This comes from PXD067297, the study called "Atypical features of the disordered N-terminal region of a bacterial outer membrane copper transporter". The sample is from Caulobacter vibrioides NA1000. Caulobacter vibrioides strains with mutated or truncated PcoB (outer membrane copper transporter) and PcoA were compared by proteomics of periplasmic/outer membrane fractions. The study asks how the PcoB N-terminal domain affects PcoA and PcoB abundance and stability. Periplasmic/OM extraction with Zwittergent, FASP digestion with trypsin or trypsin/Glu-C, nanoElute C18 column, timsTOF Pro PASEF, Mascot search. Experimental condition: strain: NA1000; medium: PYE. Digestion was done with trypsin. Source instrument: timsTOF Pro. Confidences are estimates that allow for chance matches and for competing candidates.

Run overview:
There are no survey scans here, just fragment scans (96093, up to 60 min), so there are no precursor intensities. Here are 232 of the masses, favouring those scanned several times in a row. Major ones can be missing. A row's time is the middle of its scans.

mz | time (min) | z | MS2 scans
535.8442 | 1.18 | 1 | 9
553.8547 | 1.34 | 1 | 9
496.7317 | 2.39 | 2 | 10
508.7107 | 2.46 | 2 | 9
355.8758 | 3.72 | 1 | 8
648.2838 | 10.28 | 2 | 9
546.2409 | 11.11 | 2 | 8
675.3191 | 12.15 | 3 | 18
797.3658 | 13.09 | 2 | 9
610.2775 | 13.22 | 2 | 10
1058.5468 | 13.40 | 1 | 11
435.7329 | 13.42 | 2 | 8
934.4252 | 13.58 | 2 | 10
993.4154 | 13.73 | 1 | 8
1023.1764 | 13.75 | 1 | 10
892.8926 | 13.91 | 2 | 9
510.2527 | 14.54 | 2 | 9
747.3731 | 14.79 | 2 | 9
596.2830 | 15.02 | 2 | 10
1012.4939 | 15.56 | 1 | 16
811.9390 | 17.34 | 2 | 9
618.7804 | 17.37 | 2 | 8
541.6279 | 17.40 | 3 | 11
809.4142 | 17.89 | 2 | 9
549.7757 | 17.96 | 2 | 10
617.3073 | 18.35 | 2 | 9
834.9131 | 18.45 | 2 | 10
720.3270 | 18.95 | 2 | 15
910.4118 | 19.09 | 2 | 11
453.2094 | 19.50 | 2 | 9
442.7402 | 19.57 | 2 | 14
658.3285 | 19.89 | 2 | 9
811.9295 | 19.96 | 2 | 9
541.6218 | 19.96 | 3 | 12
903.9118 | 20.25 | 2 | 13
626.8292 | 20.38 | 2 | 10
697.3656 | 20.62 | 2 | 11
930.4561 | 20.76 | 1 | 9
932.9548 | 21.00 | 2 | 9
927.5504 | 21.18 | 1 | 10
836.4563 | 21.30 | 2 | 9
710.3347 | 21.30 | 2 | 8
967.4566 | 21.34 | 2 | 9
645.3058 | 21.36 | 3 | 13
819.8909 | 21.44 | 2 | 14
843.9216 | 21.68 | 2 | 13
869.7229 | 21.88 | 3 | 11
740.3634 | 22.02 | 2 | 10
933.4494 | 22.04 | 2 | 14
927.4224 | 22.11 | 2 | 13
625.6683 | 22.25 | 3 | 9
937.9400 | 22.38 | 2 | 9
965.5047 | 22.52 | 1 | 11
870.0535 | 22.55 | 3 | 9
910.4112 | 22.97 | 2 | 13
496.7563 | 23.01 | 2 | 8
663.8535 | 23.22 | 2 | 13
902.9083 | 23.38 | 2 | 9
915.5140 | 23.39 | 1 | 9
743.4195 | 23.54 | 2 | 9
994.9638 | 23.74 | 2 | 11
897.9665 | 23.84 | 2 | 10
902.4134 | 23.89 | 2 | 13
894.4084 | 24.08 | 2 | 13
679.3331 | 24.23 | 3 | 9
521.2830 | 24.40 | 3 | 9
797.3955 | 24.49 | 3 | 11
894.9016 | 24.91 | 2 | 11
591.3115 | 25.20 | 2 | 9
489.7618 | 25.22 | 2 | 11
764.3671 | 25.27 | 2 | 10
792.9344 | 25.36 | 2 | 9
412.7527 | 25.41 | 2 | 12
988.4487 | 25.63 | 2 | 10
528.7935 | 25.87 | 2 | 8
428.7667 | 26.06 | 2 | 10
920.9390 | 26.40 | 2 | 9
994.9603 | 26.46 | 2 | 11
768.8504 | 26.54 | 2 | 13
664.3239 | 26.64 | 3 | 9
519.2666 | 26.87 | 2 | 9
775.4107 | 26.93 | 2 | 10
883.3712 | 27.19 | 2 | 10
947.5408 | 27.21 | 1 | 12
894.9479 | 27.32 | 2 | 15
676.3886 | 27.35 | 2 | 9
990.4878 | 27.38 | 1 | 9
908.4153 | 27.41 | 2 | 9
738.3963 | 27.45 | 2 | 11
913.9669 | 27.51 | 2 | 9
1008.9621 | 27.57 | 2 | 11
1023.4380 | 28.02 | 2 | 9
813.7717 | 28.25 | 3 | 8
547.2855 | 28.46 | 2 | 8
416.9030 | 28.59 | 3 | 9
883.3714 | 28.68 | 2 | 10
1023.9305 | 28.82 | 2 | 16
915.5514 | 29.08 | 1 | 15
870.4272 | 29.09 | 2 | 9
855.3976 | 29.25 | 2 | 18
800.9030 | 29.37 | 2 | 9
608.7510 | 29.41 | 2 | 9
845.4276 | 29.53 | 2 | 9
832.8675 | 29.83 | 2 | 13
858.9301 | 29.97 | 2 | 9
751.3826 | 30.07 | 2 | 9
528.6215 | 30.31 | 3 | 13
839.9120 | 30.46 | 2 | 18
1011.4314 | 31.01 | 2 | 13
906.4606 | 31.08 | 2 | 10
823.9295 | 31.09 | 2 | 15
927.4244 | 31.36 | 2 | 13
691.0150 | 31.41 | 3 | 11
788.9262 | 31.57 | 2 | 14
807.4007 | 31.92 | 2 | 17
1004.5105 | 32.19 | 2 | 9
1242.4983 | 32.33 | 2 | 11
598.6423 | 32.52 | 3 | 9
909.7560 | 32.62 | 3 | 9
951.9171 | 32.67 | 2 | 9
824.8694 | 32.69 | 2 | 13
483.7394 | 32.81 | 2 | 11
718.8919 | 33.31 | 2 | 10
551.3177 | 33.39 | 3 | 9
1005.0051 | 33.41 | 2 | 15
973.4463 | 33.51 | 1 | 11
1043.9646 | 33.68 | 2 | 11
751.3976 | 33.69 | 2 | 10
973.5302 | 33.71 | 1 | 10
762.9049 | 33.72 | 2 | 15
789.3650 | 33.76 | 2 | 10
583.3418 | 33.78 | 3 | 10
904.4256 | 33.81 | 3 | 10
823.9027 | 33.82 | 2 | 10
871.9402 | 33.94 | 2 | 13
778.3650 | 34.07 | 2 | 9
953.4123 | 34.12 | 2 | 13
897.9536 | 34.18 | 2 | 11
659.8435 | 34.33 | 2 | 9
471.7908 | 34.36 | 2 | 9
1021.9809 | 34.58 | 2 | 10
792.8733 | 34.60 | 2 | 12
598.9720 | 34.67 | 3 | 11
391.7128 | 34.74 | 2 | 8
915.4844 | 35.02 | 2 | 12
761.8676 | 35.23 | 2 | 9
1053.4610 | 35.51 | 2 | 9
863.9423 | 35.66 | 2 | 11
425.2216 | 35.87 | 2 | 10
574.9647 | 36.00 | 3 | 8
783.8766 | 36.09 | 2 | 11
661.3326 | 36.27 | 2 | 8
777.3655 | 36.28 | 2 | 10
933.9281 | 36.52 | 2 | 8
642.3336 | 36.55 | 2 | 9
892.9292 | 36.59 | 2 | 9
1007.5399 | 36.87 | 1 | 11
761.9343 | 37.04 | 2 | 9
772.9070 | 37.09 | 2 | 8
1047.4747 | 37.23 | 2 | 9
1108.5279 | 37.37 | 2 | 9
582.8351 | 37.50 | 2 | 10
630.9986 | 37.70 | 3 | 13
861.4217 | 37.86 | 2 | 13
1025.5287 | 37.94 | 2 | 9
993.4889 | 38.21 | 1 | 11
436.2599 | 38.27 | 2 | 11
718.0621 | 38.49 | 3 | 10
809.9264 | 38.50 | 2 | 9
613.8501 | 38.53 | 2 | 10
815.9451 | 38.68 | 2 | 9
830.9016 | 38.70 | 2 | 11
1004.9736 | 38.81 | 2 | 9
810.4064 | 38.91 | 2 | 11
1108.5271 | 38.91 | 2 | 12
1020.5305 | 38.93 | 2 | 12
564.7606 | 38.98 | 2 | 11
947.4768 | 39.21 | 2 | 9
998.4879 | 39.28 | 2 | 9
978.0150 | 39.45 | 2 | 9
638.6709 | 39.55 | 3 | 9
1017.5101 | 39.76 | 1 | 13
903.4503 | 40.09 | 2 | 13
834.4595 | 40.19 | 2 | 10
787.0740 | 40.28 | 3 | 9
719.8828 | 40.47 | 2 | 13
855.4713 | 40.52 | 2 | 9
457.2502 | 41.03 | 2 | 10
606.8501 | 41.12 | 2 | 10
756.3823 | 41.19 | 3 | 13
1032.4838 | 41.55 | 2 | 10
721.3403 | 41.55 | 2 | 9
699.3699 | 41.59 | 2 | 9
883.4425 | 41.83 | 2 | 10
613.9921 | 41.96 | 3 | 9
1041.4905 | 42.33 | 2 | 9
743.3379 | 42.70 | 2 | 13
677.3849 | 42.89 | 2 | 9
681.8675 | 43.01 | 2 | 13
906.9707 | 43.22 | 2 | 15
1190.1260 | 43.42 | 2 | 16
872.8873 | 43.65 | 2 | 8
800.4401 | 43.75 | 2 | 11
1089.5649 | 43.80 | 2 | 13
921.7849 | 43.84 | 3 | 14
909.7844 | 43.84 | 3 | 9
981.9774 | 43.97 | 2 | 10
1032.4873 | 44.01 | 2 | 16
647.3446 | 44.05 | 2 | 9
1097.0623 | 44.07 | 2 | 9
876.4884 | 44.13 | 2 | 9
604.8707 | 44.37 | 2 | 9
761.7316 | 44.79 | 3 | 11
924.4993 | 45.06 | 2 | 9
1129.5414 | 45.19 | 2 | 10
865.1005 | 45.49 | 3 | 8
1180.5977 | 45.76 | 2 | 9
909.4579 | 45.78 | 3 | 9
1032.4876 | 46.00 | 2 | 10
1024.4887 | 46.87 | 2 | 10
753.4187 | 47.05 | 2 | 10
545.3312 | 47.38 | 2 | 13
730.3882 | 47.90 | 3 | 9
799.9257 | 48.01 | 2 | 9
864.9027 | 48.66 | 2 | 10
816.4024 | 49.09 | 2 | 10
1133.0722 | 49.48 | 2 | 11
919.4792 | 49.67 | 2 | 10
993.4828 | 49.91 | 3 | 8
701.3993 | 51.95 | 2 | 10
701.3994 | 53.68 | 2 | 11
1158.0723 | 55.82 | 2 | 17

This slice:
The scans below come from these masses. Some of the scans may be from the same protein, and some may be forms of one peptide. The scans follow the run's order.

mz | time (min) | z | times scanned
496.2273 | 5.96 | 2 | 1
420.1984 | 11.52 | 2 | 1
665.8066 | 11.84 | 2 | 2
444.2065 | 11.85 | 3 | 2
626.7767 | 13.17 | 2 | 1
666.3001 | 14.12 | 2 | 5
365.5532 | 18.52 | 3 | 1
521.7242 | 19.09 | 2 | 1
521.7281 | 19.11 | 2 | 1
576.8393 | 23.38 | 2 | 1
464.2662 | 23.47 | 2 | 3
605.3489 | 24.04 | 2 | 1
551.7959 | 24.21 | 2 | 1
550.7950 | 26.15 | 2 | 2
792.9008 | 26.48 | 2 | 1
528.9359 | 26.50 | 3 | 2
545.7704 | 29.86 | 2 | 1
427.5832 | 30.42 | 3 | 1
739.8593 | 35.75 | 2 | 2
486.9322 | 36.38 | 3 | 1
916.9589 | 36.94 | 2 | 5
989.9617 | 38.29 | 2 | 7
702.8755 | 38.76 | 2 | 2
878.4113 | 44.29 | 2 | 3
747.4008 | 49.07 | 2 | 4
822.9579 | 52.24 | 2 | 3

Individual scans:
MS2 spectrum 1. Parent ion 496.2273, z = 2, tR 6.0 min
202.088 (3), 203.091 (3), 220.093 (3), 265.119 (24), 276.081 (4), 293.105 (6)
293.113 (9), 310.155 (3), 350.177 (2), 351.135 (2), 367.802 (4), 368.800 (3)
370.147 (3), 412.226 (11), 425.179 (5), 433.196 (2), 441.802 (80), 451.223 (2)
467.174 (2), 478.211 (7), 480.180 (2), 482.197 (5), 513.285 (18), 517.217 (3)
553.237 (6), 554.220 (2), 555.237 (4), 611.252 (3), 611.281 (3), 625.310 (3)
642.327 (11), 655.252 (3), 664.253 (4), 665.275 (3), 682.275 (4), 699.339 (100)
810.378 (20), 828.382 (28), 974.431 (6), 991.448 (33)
Call: YEGETHGAK
Reliability: confident, 99%
Peaks accounted for: {"412.226": "y(4)", "513.285": "y(5)", "642.327": "y(6)", "699.339": "y(7)", "350.177": "y(7)^2", "828.382": "y(8)", "293.113": "b(2)", "810.378": "y(8)-H2O", "265.119": "a(2)", "991.448": "prec", "425.179": "internal GETH"}

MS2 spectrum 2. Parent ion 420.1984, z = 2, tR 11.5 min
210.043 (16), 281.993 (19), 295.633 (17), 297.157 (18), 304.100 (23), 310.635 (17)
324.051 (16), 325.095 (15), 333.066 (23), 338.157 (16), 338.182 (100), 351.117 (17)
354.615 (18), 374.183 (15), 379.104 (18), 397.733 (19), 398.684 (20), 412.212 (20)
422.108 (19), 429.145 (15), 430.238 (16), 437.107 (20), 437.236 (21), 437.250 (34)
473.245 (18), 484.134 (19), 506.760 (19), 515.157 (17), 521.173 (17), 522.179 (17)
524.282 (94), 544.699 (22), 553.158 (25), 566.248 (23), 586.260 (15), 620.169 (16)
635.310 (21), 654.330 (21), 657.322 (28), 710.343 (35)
Call: EGESVYR
Reliability: fairly confident, 95%
Peaks accounted for: {"338.182": "y(2)", "437.250": "y(3)", "524.282": "y(4)", "710.343": "y(6)", "635.310": "y(5)-H2O"}

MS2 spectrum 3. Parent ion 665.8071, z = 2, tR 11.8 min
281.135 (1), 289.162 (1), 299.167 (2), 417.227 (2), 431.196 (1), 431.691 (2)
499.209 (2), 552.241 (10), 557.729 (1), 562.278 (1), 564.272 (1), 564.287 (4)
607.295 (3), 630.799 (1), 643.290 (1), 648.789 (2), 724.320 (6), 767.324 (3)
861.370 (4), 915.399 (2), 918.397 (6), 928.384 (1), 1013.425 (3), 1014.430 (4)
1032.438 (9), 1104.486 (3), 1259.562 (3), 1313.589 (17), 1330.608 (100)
Call: AGVANGHC[Carbamidomethyl]FQNR
Reliability: confident, 99%
Peaks accounted for: {"289.162": "y(2)", "417.227": "y(3)", "564.287": "y(4)", "724.320": "y(5)", "861.370": "y(6)", "431.196": "y(6)^2", "918.397": "y(7)", "1032.438": "y(8)", "552.241": "y(9)^2", "1259.562": "y(11)", "299.167": "b(4)", "607.295": "b(7)", "767.324": "b(8)", "1330.608": "prec"}

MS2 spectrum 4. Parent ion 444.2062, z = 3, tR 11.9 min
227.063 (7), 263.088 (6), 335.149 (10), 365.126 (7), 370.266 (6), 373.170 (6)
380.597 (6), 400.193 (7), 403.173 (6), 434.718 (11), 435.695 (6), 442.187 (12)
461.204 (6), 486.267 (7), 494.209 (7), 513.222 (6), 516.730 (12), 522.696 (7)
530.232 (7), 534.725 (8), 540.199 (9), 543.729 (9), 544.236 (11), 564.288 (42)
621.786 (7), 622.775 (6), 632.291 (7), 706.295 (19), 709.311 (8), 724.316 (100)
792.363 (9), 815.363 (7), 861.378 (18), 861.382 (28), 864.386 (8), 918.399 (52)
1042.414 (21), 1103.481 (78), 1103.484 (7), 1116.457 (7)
Same neutral mass as scan 3, at another charge and at about the same time. The peaks in common include scan 3's y(4), y(5), y(6) and y(7).
Call: AGVANGHC[Carbamidomethyl]FQNR
Reliability: confident, 99%
Peaks accounted for: {"564.288": "y(4)", "724.316": "y(5)", "861.378": "y(6)", "918.399": "y(7)", "516.730": "y(8)^2", "1103.481": "y(9)", "400.193": "y(3)-NH3", "543.729": "y(9)-NH3^2", "513.222": "b(10)-NH3^2", "544.236": "y(9)-NH3^2 isotope"}

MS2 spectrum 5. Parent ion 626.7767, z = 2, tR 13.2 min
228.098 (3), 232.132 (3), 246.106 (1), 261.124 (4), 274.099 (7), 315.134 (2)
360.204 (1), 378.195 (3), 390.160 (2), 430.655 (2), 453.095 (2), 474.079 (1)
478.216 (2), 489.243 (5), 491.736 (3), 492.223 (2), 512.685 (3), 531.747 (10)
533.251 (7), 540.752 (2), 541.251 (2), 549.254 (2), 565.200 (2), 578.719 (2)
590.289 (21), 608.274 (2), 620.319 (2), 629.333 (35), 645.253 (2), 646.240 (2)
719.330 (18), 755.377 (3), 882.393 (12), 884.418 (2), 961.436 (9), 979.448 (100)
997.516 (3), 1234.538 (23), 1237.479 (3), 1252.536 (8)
Call: DGTPYETEQGR
Reliability: confident, 99%
Peaks accounted for: {"360.204": "y(3)", "489.243": "y(4)", "590.289": "y(5)", "719.330": "y(6)", "882.393": "y(7)", "979.448": "y(8)", "540.752": "y(9)^2", "274.099": "b(3)", "961.436": "y(8)-H2O", "531.747": "y(9)-H2O^2", "645.253": "b(6)-H2O", "246.106": "a(3)", "1252.536": "prec", "261.124": "internal PY", "541.251": "y(9)^2 isotope"}

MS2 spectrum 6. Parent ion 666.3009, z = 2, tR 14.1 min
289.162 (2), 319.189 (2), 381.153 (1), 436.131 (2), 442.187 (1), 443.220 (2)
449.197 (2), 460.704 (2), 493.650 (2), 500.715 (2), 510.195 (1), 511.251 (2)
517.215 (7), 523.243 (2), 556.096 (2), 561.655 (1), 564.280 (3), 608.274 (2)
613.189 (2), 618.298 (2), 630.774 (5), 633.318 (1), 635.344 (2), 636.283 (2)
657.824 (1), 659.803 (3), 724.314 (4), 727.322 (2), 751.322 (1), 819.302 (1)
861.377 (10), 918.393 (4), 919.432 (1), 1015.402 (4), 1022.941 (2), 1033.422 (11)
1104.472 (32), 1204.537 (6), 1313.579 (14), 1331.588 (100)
Against scan 3, the neutral mass is about 0.99 Da heavier. Recurring here: scan 3's y(2), y(4), y(5), y(6) and y(7). Shifted by that mass: that scan's b(7) to 608.274, y(8) to 1033.422.
Call: AGVAN[Deamidated]GHC[Carbamidomethyl]FQNR
Reliability: confident, 99%
Peaks accounted for: {"289.162": "y(2)", "564.280": "y(4)", "724.314": "y(5)", "861.377": "y(6)", "918.393": "y(7)", "1033.422": "y(8)", "517.215": "y(8)^2", "1104.472": "y(9)", "630.774": "y(11)^2", "608.274": "b(7)", "1331.588": "prec"}

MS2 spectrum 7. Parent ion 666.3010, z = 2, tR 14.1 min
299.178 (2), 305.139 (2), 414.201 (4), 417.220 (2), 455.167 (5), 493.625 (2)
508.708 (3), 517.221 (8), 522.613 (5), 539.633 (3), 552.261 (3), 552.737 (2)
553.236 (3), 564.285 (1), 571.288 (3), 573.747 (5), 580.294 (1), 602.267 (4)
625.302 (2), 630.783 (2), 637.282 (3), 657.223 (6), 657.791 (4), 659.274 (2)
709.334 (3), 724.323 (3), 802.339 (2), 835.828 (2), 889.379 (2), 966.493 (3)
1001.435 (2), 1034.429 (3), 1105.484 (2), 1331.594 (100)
Same precursor as scan 6 and at about the same time. The peaks in common include that scan's y(4), y(5), y(8)^2 and y(11)^2.
Call: AGVAN[Deamidated]GHC[Carbamidomethyl]FQNR
Reliability: confident, 98%
Peaks accounted for: {"417.220": "y(3)", "564.285": "y(4)", "724.323": "y(5)", "517.221": "y(8)^2", "552.737": "y(9)^2", "602.267": "y(10)^2", "630.783": "y(11)^2", "414.201": "b(5)", "508.708": "y(8)-NH3^2", "657.791": "prec-NH3^2", "1331.594": "prec"}

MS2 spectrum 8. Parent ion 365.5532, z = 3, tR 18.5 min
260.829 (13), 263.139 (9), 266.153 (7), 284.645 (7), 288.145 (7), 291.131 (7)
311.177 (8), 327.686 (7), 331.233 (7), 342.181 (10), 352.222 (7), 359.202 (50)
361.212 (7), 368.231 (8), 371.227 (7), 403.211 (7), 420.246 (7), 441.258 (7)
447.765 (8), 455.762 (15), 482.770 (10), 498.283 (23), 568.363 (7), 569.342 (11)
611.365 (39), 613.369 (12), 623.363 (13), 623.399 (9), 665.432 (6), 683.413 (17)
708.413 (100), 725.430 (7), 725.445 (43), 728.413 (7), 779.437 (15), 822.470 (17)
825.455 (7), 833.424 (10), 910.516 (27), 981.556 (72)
Call: LAANPLRPSR
Reliability: confident, 99%
Peaks accounted for: {"359.202": "y(3)", "725.445": "y(6)", "420.246": "y(7)^2", "910.516": "y(8)", "455.762": "y(8)^2", "981.556": "y(9)", "342.181": "y(3)-NH3", "498.283": "y(4)-NH3", "611.365": "y(5)-NH3", "708.413": "y(6)-NH3", "482.770": "y(9)-NH3^2"}

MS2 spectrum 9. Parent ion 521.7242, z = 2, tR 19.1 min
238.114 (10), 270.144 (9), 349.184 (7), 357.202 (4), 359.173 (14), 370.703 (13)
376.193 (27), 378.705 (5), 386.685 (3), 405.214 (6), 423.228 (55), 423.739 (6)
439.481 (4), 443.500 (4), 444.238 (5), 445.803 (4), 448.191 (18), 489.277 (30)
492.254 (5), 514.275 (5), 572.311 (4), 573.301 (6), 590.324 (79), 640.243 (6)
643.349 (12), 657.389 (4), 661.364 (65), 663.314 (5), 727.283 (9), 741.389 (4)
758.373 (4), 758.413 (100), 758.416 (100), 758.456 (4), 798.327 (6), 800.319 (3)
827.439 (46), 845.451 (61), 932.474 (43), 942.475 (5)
Call: FPASMSC[Carbamidomethyl]SR
Reliability: fairly confident, 90%
Peaks accounted for: {"640.243": "y(5)", "727.283": "y(6)", "798.327": "y(7)", "448.191": "y(8)^2"}

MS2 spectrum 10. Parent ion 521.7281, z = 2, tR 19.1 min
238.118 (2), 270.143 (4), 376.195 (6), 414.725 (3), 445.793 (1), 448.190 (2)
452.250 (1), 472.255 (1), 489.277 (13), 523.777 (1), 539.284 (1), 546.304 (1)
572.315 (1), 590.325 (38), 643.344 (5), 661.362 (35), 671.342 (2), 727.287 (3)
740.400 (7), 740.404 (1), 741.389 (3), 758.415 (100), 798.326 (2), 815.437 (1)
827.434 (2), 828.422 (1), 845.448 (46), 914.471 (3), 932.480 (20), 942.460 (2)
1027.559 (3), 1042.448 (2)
Same precursor as scan 9 and at about the same time. The peaks in common include scan 9's y(6), y(7) and y(8)^2.
Call: FPASMSC[Carbamidomethyl]SR
Reliability: fairly confident, 90%
Peaks accounted for: {"727.287": "y(6)", "798.326": "y(7)", "448.190": "y(8)^2", "1042.448": "prec"}

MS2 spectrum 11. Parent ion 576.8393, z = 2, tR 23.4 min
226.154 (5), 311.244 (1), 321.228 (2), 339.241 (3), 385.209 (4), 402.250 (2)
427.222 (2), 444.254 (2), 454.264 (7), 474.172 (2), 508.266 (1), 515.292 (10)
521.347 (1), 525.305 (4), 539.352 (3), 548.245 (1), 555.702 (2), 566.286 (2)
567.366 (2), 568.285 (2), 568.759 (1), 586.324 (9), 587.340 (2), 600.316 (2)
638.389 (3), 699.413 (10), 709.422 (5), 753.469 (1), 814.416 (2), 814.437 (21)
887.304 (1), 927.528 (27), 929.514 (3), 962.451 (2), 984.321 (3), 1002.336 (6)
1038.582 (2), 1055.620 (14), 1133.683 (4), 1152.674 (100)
Call: PKIDLAAAPTR
Reliability: confident, 99%
Peaks accounted for: {"444.254": "y(4)", "515.292": "y(5)", "586.324": "y(6)", "699.413": "y(7)", "814.437": "y(8)", "927.528": "y(9)", "1055.620": "y(10)", "226.154": "b(2)", "339.241": "b(3)", "454.264": "b(4)", "638.389": "b(6)", "709.422": "b(7)", "427.222": "y(4)-NH3", "1038.582": "y(10)-NH3", "321.228": "b(3)-H2O", "311.244": "a(3)", "1152.674": "prec"}

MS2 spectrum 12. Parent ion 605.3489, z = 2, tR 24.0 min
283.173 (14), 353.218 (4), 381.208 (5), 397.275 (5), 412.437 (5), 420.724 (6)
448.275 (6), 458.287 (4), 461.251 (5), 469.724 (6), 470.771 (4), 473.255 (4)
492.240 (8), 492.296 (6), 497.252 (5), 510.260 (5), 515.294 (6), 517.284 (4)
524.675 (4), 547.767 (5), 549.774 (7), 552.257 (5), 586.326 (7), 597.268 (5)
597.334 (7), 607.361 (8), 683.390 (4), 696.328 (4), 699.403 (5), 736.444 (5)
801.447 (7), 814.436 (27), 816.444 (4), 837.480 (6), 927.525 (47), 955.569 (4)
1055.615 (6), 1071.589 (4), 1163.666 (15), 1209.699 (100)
Relative to scan 11, this peptide measures about 57.02 Da heavier. Recurring here: scan 11's y(5), y(6), y(7), y(8) and y(9). Moved by the same mass: that scan's b(2) to 283.173.
Call: PK[Carbamidomethyl]IDLAAAPTR
Reliability: tentative, 50%
Next best: [Carbamidomethyl]-PKIDLAAAPTR (doubtful, 35%)
Peaks accounted for under the best match: {"515.294": "y(5)", "586.326": "y(6)", "699.403": "y(7)", "814.436": "y(8)", "927.525": "y(9)", "283.173": "b(2)", "837.480": "b(8)"}

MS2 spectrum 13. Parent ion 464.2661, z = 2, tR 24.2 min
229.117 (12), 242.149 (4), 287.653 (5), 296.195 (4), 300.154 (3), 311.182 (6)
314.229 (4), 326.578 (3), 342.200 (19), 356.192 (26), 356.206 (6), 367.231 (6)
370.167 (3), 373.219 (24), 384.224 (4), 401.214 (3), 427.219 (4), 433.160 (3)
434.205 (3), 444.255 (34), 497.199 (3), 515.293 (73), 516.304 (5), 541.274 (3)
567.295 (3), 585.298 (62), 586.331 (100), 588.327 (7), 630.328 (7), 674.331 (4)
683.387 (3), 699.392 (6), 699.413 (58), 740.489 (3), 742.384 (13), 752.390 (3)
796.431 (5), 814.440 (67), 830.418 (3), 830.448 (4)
Compared with scan 11, the neutral mass is about 225.15 Da lighter. The peaks in common include scan 11's y(4), y(5), y(6), y(7) and y(8). Shifted by that mass: that scan's b(4) to 229.117 (b(2) here).
Call: IDLAAAPTR
Reliability: confident, 99%
Peaks accounted for: {"373.219": "y(3)", "444.255": "y(4)", "515.293": "y(5)", "586.331": "y(6)", "699.413": "y(7)", "814.440": "y(8)", "229.117": "b(2)", "342.200": "b(3)", "356.192": "y(3)-NH3", "796.431": "y(8)-H2O", "300.154": "internal DLA"}

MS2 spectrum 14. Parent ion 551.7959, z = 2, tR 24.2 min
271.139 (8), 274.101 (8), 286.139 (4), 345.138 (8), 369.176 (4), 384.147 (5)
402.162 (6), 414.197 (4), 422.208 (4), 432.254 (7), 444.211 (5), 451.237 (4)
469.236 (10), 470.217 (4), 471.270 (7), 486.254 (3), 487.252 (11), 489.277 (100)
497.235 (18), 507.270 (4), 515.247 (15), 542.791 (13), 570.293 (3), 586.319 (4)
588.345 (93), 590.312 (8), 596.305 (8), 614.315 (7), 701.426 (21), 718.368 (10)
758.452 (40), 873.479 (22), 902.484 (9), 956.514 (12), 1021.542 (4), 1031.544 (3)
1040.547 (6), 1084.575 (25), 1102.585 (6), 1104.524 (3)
Call: AGTDGLVGTVGR
Reliability: confident, 99%
Peaks accounted for: {"432.254": "y(4)", "489.277": "y(5)", "588.345": "y(6)", "701.426": "y(7)", "758.452": "y(8)", "873.479": "y(9)", "1031.544": "y(11)", "345.138": "b(4)", "402.162": "b(5)", "515.247": "b(6)", "614.315": "b(7)", "471.270": "y(5)-H2O", "956.514": "y(10)-H2O", "507.270": "y(11)-H2O^2", "384.147": "b(5)-H2O", "497.235": "b(6)-H2O", "596.305": "b(7)-H2O", "487.252": "a(6)", "586.319": "a(7)", "542.791": "prec-H2O^2", "1102.585": "prec", "274.101": "internal GTD", "286.139": "internal DGL"}
Probably mixed in: AQALQAIAC[Carbamidomethyl]R [z=2] - b(3) 271.139, y(5) 590.312, y(6) 718.368, y(8) 902.484

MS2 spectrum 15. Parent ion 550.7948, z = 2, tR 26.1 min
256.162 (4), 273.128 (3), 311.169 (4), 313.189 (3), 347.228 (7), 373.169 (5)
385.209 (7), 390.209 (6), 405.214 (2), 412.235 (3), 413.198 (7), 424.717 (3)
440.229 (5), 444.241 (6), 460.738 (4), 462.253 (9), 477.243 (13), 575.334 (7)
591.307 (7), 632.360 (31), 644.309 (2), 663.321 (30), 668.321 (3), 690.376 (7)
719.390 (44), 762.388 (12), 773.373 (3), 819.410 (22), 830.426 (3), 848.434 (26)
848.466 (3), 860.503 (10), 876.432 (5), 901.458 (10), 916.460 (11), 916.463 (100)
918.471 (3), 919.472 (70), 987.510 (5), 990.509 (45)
Call: LAPGVWSSQR
Reliability: confident, 99%
Peaks accounted for: {"390.209": "y(3)", "477.243": "y(4)", "663.321": "y(5)", "762.388": "y(6)", "819.410": "y(7)", "916.463": "y(8)", "440.229": "internal PGVW"}

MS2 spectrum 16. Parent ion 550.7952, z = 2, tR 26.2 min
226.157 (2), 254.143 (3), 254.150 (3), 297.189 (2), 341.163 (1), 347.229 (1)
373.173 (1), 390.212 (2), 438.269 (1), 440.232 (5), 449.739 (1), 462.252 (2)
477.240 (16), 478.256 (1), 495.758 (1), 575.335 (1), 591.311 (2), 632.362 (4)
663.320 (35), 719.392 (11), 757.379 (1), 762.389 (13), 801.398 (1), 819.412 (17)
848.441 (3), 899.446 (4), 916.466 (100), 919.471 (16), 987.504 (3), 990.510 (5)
Same precursor as scan 15 and at about the same time. The peaks in common include that scan's y(3), y(4), y(5), y(6), y(7) and y(8).
Call: LAPGVWSSQR
Reliability: confident, 99%
Peaks accounted for: {"390.212": "y(3)", "477.240": "y(4)", "663.320": "y(5)", "762.389": "y(6)", "819.412": "y(7)", "916.466": "y(8)", "987.504": "y(9)", "438.269": "b(5)", "801.398": "y(7)-H2O", "899.446": "y(8)-NH3", "254.150": "internal PGV", "440.232": "internal PGVW"}

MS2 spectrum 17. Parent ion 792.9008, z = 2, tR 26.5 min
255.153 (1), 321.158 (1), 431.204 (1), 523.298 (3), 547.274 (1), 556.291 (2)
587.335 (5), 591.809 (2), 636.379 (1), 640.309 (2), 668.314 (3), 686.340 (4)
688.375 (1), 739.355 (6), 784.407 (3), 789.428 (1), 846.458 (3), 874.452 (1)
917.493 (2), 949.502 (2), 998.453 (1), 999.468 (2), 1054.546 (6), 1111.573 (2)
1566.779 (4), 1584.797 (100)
Call: ITGMAGHAGTTPMALR
Reliability: confident, 99%
Peaks accounted for: {"587.335": "y(5)", "688.375": "y(6)", "789.428": "y(7)", "846.458": "y(8)", "917.493": "y(9)", "1054.546": "y(10)", "1111.573": "y(11)", "556.291": "y(11)^2", "591.809": "y(12)^2", "668.314": "b(7)", "739.355": "b(8)", "998.453": "b(11)", "547.274": "y(11)-H2O^2", "640.309": "b(14)-H2O^2", "1584.797": "prec"}

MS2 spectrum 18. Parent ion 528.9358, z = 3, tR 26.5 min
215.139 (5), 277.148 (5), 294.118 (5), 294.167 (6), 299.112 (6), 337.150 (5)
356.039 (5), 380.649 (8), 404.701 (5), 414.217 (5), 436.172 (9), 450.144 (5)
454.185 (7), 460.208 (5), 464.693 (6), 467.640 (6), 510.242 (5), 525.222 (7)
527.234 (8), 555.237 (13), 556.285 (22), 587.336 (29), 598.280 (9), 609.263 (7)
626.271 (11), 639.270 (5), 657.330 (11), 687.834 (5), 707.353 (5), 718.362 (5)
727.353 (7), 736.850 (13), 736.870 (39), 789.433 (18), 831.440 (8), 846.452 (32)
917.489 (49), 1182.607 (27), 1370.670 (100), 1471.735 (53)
Same neutral mass as scan 17, in a different charge state and at about the same time. Recurring here: that scan's y(5), y(7), y(8), y(9) and y(11)^2.
Call: ITGMAGHAGTTPMALR
Reliability: confident, 99%
Peaks accounted for: {"587.336": "y(5)", "294.167": "y(5)^2", "789.433": "y(7)", "846.452": "y(8)", "917.489": "y(9)", "556.285": "y(11)^2", "1182.607": "y(12)", "657.330": "y(13)^2", "1370.670": "y(14)", "1471.735": "y(15)", "215.139": "b(2)", "727.353": "y(15)-H2O^2"}

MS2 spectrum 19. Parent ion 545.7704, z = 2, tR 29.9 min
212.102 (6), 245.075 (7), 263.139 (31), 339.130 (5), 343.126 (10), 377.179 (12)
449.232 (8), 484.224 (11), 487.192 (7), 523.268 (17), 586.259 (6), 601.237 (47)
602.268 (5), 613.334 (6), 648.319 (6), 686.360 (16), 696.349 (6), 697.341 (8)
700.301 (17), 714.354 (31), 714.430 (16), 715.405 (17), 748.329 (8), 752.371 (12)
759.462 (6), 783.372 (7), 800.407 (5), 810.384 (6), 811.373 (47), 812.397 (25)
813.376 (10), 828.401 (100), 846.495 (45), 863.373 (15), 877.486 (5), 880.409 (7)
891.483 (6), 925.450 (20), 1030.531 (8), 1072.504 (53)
Call: unknown

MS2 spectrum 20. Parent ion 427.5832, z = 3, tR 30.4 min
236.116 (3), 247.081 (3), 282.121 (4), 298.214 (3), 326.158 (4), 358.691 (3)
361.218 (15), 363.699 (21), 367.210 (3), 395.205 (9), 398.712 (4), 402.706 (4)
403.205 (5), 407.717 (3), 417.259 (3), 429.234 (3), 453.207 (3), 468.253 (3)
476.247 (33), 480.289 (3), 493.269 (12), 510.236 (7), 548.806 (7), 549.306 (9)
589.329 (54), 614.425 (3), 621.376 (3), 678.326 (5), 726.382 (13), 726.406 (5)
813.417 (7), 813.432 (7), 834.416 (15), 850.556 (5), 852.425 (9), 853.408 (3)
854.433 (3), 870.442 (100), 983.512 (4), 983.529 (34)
Call: ALIIGSHIDSVR
Reliability: confident, 99%
Peaks accounted for: {"361.218": "y(3)", "476.247": "y(4)", "589.329": "y(5)", "726.382": "y(6)", "363.699": "y(6)^2", "813.417": "y(7)", "870.442": "y(8)", "983.529": "y(9)", "548.806": "y(10)^2", "298.214": "b(3)", "852.425": "y(8)-H2O", "853.408": "y(8)-NH3", "282.121": "internal GSH", "395.205": "internal IGSH", "453.207": "internal SHID", "549.306": "y(10)^2 isotope"}

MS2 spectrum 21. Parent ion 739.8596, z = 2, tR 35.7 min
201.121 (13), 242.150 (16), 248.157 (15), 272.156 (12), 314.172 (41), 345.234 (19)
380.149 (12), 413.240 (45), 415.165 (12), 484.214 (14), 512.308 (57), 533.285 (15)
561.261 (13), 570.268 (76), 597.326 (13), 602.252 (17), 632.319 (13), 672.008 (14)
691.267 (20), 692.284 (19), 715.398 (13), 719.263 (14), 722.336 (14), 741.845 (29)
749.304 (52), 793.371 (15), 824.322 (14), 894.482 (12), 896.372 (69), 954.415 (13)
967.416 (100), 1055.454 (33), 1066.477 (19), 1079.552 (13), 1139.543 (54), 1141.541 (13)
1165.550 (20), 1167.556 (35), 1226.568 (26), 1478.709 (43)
Call: AIEVVAFGDEEGSR
Reliability: fairly confident, 90%
Peaks accounted for: {"692.284": "y(6)", "749.304": "y(7)", "896.372": "y(8)", "967.416": "y(9)", "484.214": "y(9)^2", "1066.477": "y(10)", "1165.550": "y(11)", "314.172": "b(3)", "413.240": "b(4)", "512.308": "b(5)", "1478.709": "prec"}

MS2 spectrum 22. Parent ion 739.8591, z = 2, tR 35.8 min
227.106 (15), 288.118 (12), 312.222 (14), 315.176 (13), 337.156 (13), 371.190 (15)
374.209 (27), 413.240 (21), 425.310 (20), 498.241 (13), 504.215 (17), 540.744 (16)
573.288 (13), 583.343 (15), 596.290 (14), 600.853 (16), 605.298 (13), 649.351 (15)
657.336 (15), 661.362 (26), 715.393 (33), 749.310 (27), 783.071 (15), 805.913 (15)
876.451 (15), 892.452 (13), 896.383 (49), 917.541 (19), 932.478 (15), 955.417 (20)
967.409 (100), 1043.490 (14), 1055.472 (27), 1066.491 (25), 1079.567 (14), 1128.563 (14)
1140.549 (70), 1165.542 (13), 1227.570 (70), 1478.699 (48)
Same precursor as scan 21 and at about the same time. Shared peaks include scan 21's b(4), y(7), y(8), y(9), y(10) and y(11).
Call: AIEVVAFGDEEGSR
Reliability: fairly confident, 90%
Peaks accounted for: {"749.310": "y(7)", "896.383": "y(8)", "967.409": "y(9)", "1066.491": "y(10)", "1165.542": "y(11)", "413.240": "b(4)", "583.343": "b(6)"}

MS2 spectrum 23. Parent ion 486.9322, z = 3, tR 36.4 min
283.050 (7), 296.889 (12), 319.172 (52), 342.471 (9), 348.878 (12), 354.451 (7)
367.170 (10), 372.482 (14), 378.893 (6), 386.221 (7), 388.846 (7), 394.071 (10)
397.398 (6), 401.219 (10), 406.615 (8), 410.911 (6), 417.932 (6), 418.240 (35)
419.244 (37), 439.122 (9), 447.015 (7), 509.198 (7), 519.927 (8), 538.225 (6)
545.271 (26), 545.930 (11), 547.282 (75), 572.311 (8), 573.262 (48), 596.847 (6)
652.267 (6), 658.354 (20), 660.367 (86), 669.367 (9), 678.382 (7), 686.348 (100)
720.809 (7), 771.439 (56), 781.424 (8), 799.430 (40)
Call: SDRDVLLLEVGSR
Reliability: confident, 99%
Peaks accounted for: {"319.172": "y(3)", "418.240": "y(4)", "547.282": "y(5)", "660.367": "y(6)", "573.262": "b(5)", "686.348": "b(6)", "799.430": "b(7)", "401.219": "y(4)-NH3", "781.424": "b(7)-H2O", "545.271": "a(5)", "658.354": "a(6)", "771.439": "a(7)"}

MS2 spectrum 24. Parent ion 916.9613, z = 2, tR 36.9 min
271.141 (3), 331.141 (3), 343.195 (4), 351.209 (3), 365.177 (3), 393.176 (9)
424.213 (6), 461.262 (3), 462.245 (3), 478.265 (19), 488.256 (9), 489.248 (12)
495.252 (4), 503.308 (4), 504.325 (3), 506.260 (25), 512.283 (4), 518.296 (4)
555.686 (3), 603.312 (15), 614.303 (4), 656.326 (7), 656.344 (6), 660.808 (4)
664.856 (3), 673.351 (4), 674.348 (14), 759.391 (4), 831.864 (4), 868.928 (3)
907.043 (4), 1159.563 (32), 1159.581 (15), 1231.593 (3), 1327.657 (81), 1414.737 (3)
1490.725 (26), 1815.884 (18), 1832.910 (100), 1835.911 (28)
Call: IGTAYPAPFNQPC[Carbamidomethyl]LQR
Reliability: fairly confident, 90%
Peaks accounted for: {"673.351": "y(5)", "1159.563": "y(9)", "1327.657": "y(11)", "1490.725": "y(12)", "343.195": "b(4)", "506.260": "b(5)", "603.312": "b(6)", "674.348": "b(7)", "488.256": "b(5)-H2O", "656.344": "b(7)-H2O", "478.265": "a(5)", "1832.910": "prec", "393.176": "internal GTAY"}

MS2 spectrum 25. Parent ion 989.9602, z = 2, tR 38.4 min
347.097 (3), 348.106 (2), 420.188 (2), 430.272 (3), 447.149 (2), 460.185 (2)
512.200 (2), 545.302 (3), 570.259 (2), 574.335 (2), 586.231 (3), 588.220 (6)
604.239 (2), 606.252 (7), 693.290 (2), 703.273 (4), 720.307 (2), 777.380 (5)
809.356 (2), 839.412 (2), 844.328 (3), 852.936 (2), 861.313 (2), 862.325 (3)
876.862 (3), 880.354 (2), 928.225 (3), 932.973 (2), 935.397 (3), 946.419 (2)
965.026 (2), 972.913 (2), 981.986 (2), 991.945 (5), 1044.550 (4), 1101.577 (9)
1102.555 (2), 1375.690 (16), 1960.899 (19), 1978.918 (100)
Call: C[Carbamidomethyl]DALGSPPYSEIDGQLTR
Reliability: tentative, 60%
Peaks accounted for: {"574.335": "y(5)", "1375.690": "y(12)", "347.097": "b(3)", "460.185": "b(4)", "604.239": "b(6)", "586.231": "b(6)-H2O", "1978.918": "prec"}

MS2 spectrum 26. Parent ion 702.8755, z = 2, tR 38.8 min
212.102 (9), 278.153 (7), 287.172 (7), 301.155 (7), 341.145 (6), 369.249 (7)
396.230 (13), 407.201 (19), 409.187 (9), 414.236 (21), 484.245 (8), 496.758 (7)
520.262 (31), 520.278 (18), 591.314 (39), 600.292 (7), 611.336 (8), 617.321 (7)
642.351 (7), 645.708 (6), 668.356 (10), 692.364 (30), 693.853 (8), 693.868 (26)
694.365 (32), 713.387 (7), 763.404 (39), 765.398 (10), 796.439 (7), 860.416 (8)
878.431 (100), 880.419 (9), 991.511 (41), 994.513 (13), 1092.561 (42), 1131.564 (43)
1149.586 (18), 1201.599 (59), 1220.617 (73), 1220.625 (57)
Call: AIAGTLDATALEMK
Reliability: confident, 99%
Peaks accounted for: {"278.153": "y(2)", "407.201": "y(3)", "520.278": "y(4)", "591.314": "y(5)", "692.364": "y(6)", "763.404": "y(7)", "878.431": "y(8)", "991.511": "y(9)", "1092.561": "y(10)", "1149.586": "y(11)", "1220.617": "y(12)", "414.236": "b(5)", "642.351": "b(7)", "713.387": "b(8)", "860.416": "y(8)-H2O", "1131.564": "y(11)-H2O", "396.230": "b(5)-H2O", "693.868": "prec-H2O^2", "694.365": "prec-NH3^2"}

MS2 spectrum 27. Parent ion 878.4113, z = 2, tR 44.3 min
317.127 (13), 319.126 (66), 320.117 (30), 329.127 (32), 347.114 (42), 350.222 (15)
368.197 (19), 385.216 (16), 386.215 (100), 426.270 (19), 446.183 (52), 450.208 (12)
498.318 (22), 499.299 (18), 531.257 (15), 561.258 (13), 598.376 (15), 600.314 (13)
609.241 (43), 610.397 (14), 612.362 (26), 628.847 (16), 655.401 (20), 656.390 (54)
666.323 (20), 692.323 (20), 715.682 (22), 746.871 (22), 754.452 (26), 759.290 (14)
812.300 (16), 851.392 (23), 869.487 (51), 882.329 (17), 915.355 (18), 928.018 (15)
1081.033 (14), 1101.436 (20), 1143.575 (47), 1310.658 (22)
Call: C[Carbamidomethyl]WVYDYDVGVLPNR
Reliability: confident, 99%
Peaks accounted for: {"386.215": "y(3)", "499.299": "y(4)", "598.376": "y(5)", "655.401": "y(6)", "754.452": "y(7)", "869.487": "y(8)", "1310.658": "y(11)", "347.114": "b(2)", "446.183": "b(3)", "609.241": "b(4)", "1101.436": "b(8)", "319.126": "a(2)"}

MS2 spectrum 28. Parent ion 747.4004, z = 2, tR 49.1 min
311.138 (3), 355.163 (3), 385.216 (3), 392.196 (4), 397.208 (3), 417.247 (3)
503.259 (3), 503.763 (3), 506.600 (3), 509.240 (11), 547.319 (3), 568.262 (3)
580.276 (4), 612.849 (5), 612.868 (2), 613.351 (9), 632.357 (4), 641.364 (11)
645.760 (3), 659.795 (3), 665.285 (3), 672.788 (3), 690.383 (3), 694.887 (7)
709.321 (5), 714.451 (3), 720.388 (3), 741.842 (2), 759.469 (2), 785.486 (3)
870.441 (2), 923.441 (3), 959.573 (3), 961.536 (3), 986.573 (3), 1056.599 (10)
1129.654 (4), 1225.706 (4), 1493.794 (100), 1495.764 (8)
Call: DPGPAAAEAILALER
Reliability: confident, 99%
Peaks accounted for: {"417.247": "y(3)", "714.451": "y(6)", "785.486": "y(7)", "1056.599": "y(10)", "612.849": "y(12)^2", "641.364": "y(13)^2", "509.240": "b(6)", "580.276": "b(7)", "709.321": "b(8)", "632.357": "y(13)-H2O^2", "1493.794": "prec"}

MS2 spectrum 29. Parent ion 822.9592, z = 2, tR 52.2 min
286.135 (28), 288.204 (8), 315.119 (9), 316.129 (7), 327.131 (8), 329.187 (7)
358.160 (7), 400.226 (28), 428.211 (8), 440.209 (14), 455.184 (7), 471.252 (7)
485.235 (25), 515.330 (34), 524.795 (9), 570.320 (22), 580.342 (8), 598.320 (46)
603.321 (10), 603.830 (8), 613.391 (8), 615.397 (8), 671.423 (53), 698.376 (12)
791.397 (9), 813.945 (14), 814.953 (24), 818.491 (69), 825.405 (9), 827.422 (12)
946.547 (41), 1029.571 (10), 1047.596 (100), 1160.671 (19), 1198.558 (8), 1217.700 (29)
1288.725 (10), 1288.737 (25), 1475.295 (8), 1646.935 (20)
Call: LGDAAGLTQFGVNLLR
Reliability: confident, 99%
Peaks accounted for: {"288.204": "y(2)", "515.330": "y(4)", "671.423": "y(6)", "818.491": "y(7)", "946.547": "y(8)", "1047.596": "y(9)", "1160.671": "y(10)", "1217.700": "y(11)", "1288.737": "y(12)", "286.135": "b(3)", "428.211": "b(5)", "485.235": "b(6)", "598.320": "b(7)", "827.422": "b(9)", "1029.571": "y(9)-H2O", "813.945": "prec-H2O^2"}

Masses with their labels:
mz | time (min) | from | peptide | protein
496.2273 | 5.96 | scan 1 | YEGETHGAK | N-carbamoyl-L-amino acid hydrolase (A0A0H3CAG9)
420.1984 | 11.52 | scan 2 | EGESVYR | Cupin type-2 domain-containing protein (A0A0H3C6E8)
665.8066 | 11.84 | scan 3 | AGVANGHC[Carbamidomethyl]FQNR | Cupin type-2 domain-containing protein (A0A0H3C6E8)
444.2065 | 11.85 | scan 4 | AGVANGHC[Carbamidomethyl]FQNR | Cupin type-2 domain-containing protein (A0A0H3C6E8)
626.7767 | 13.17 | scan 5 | DGTPYETEQGR | Cupin type-2 domain-containing protein (A0A0H3C6E8)
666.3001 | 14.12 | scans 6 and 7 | AGVAN[Deamidated]GHC[Carbamidomethyl]FQNR | Cupin type-2 domain-containing protein (A0A0H3C6E8)
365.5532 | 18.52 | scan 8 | LAANPLRPSR | N-carbamoyl-L-amino acid hydrolase (A0A0H3CAG9)
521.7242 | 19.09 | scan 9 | FPASMSC[Carbamidomethyl]SR | N-carbamoyl-L-amino acid hydrolase (A0A0H3CAG9)
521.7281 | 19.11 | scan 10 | FPASMSC[Carbamidomethyl]SR | N-carbamoyl-L-amino acid hydrolase (A0A0H3CAG9)
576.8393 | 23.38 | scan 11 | PKIDLAAAPTR | Cupin type-2 domain-containing protein (A0A0H3C6E8)
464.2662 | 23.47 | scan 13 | IDLAAAPTR | Cupin type-2 domain-containing protein (A0A0H3C6E8)
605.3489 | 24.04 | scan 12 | PK[Carbamidomethyl]IDLAAAPTR (site uncertain) | Cupin type-2 domain-containing protein (A0A0H3C6E8)
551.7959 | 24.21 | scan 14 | AGTDGLVGTVGR | N-carbamoyl-L-amino acid hydrolase (A0A0H3CAG9)
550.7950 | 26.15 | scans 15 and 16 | LAPGVWSSQR | Cupin type-2 domain-containing protein (A0A0H3C6E8)
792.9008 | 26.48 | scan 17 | ITGMAGHAGTTPMALR | N-carbamoyl-L-amino acid hydrolase (A0A0H3CAG9)
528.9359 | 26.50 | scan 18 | ITGMAGHAGTTPMALR | N-carbamoyl-L-amino acid hydrolase (A0A0H3CAG9)
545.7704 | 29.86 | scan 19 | unknown | -
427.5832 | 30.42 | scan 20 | ALIIGSHIDSVR | N-carbamoyl-L-amino acid hydrolase (A0A0H3CAG9)
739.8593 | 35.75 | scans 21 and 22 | AIEVVAFGDEEGSR | N-carbamoyl-L-amino acid hydrolase (A0A0H3CAG9)
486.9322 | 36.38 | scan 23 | SDRDVLLLEVGSR | Cupin type-2 domain-containing protein (A0A0H3C6E8)
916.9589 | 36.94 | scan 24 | IGTAYPAPFNQPC[Carbamidomethyl]LQR | Cupin type-2 domain-containing protein (A0A0H3C6E8)
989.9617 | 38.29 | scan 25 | C[Carbamidomethyl]DALGSPPYSEIDGQLTR (uncertain) | N-carbamoyl-L-amino acid hydrolase (A0A0H3CAG9), if the peptide is right
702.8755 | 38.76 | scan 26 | AIAGTLDATALEMK | N-carbamoyl-L-amino acid hydrolase (A0A0H3CAG9)
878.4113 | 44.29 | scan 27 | C[Carbamidomethyl]WVYDYDVGVLPNR | Beta/gamma crystallin family protein (A0A0H3C5H4)
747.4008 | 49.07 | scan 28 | DPGPAAAEAILALER | N-carbamoyl-L-amino acid hydrolase (A0A0H3CAG9)
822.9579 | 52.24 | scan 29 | LGDAAGLTQFGVNLLR | Cupin type-2 domain-containing protein (A0A0H3C6E8)

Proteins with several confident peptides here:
- Scans 1, 8, 9, 10, 14, 17, 18, 20, 21, 22, 26 and 28: 9 peptides of N-carbamoyl-L-amino acid hydrolase (CCNA_02686, A0A0H3CAG9). These scans cover residues 69-89, 120-156, 224-239, 241-255, 259-270 and 411-420 of its 427 residues. Scan 25 may belong here too.
- Scans 2, 3, 4, 5, 6, 7, 11, 12, 13, 15, 16, 23, 24 and 29: 9 peptides of Cupin type-2 domain-containing protein (CCNA_00276, A0A0H3C6E8). These scans cover residues 2-28, 33-58, 96-120, 138-144 and 147-157 of its 159 residues.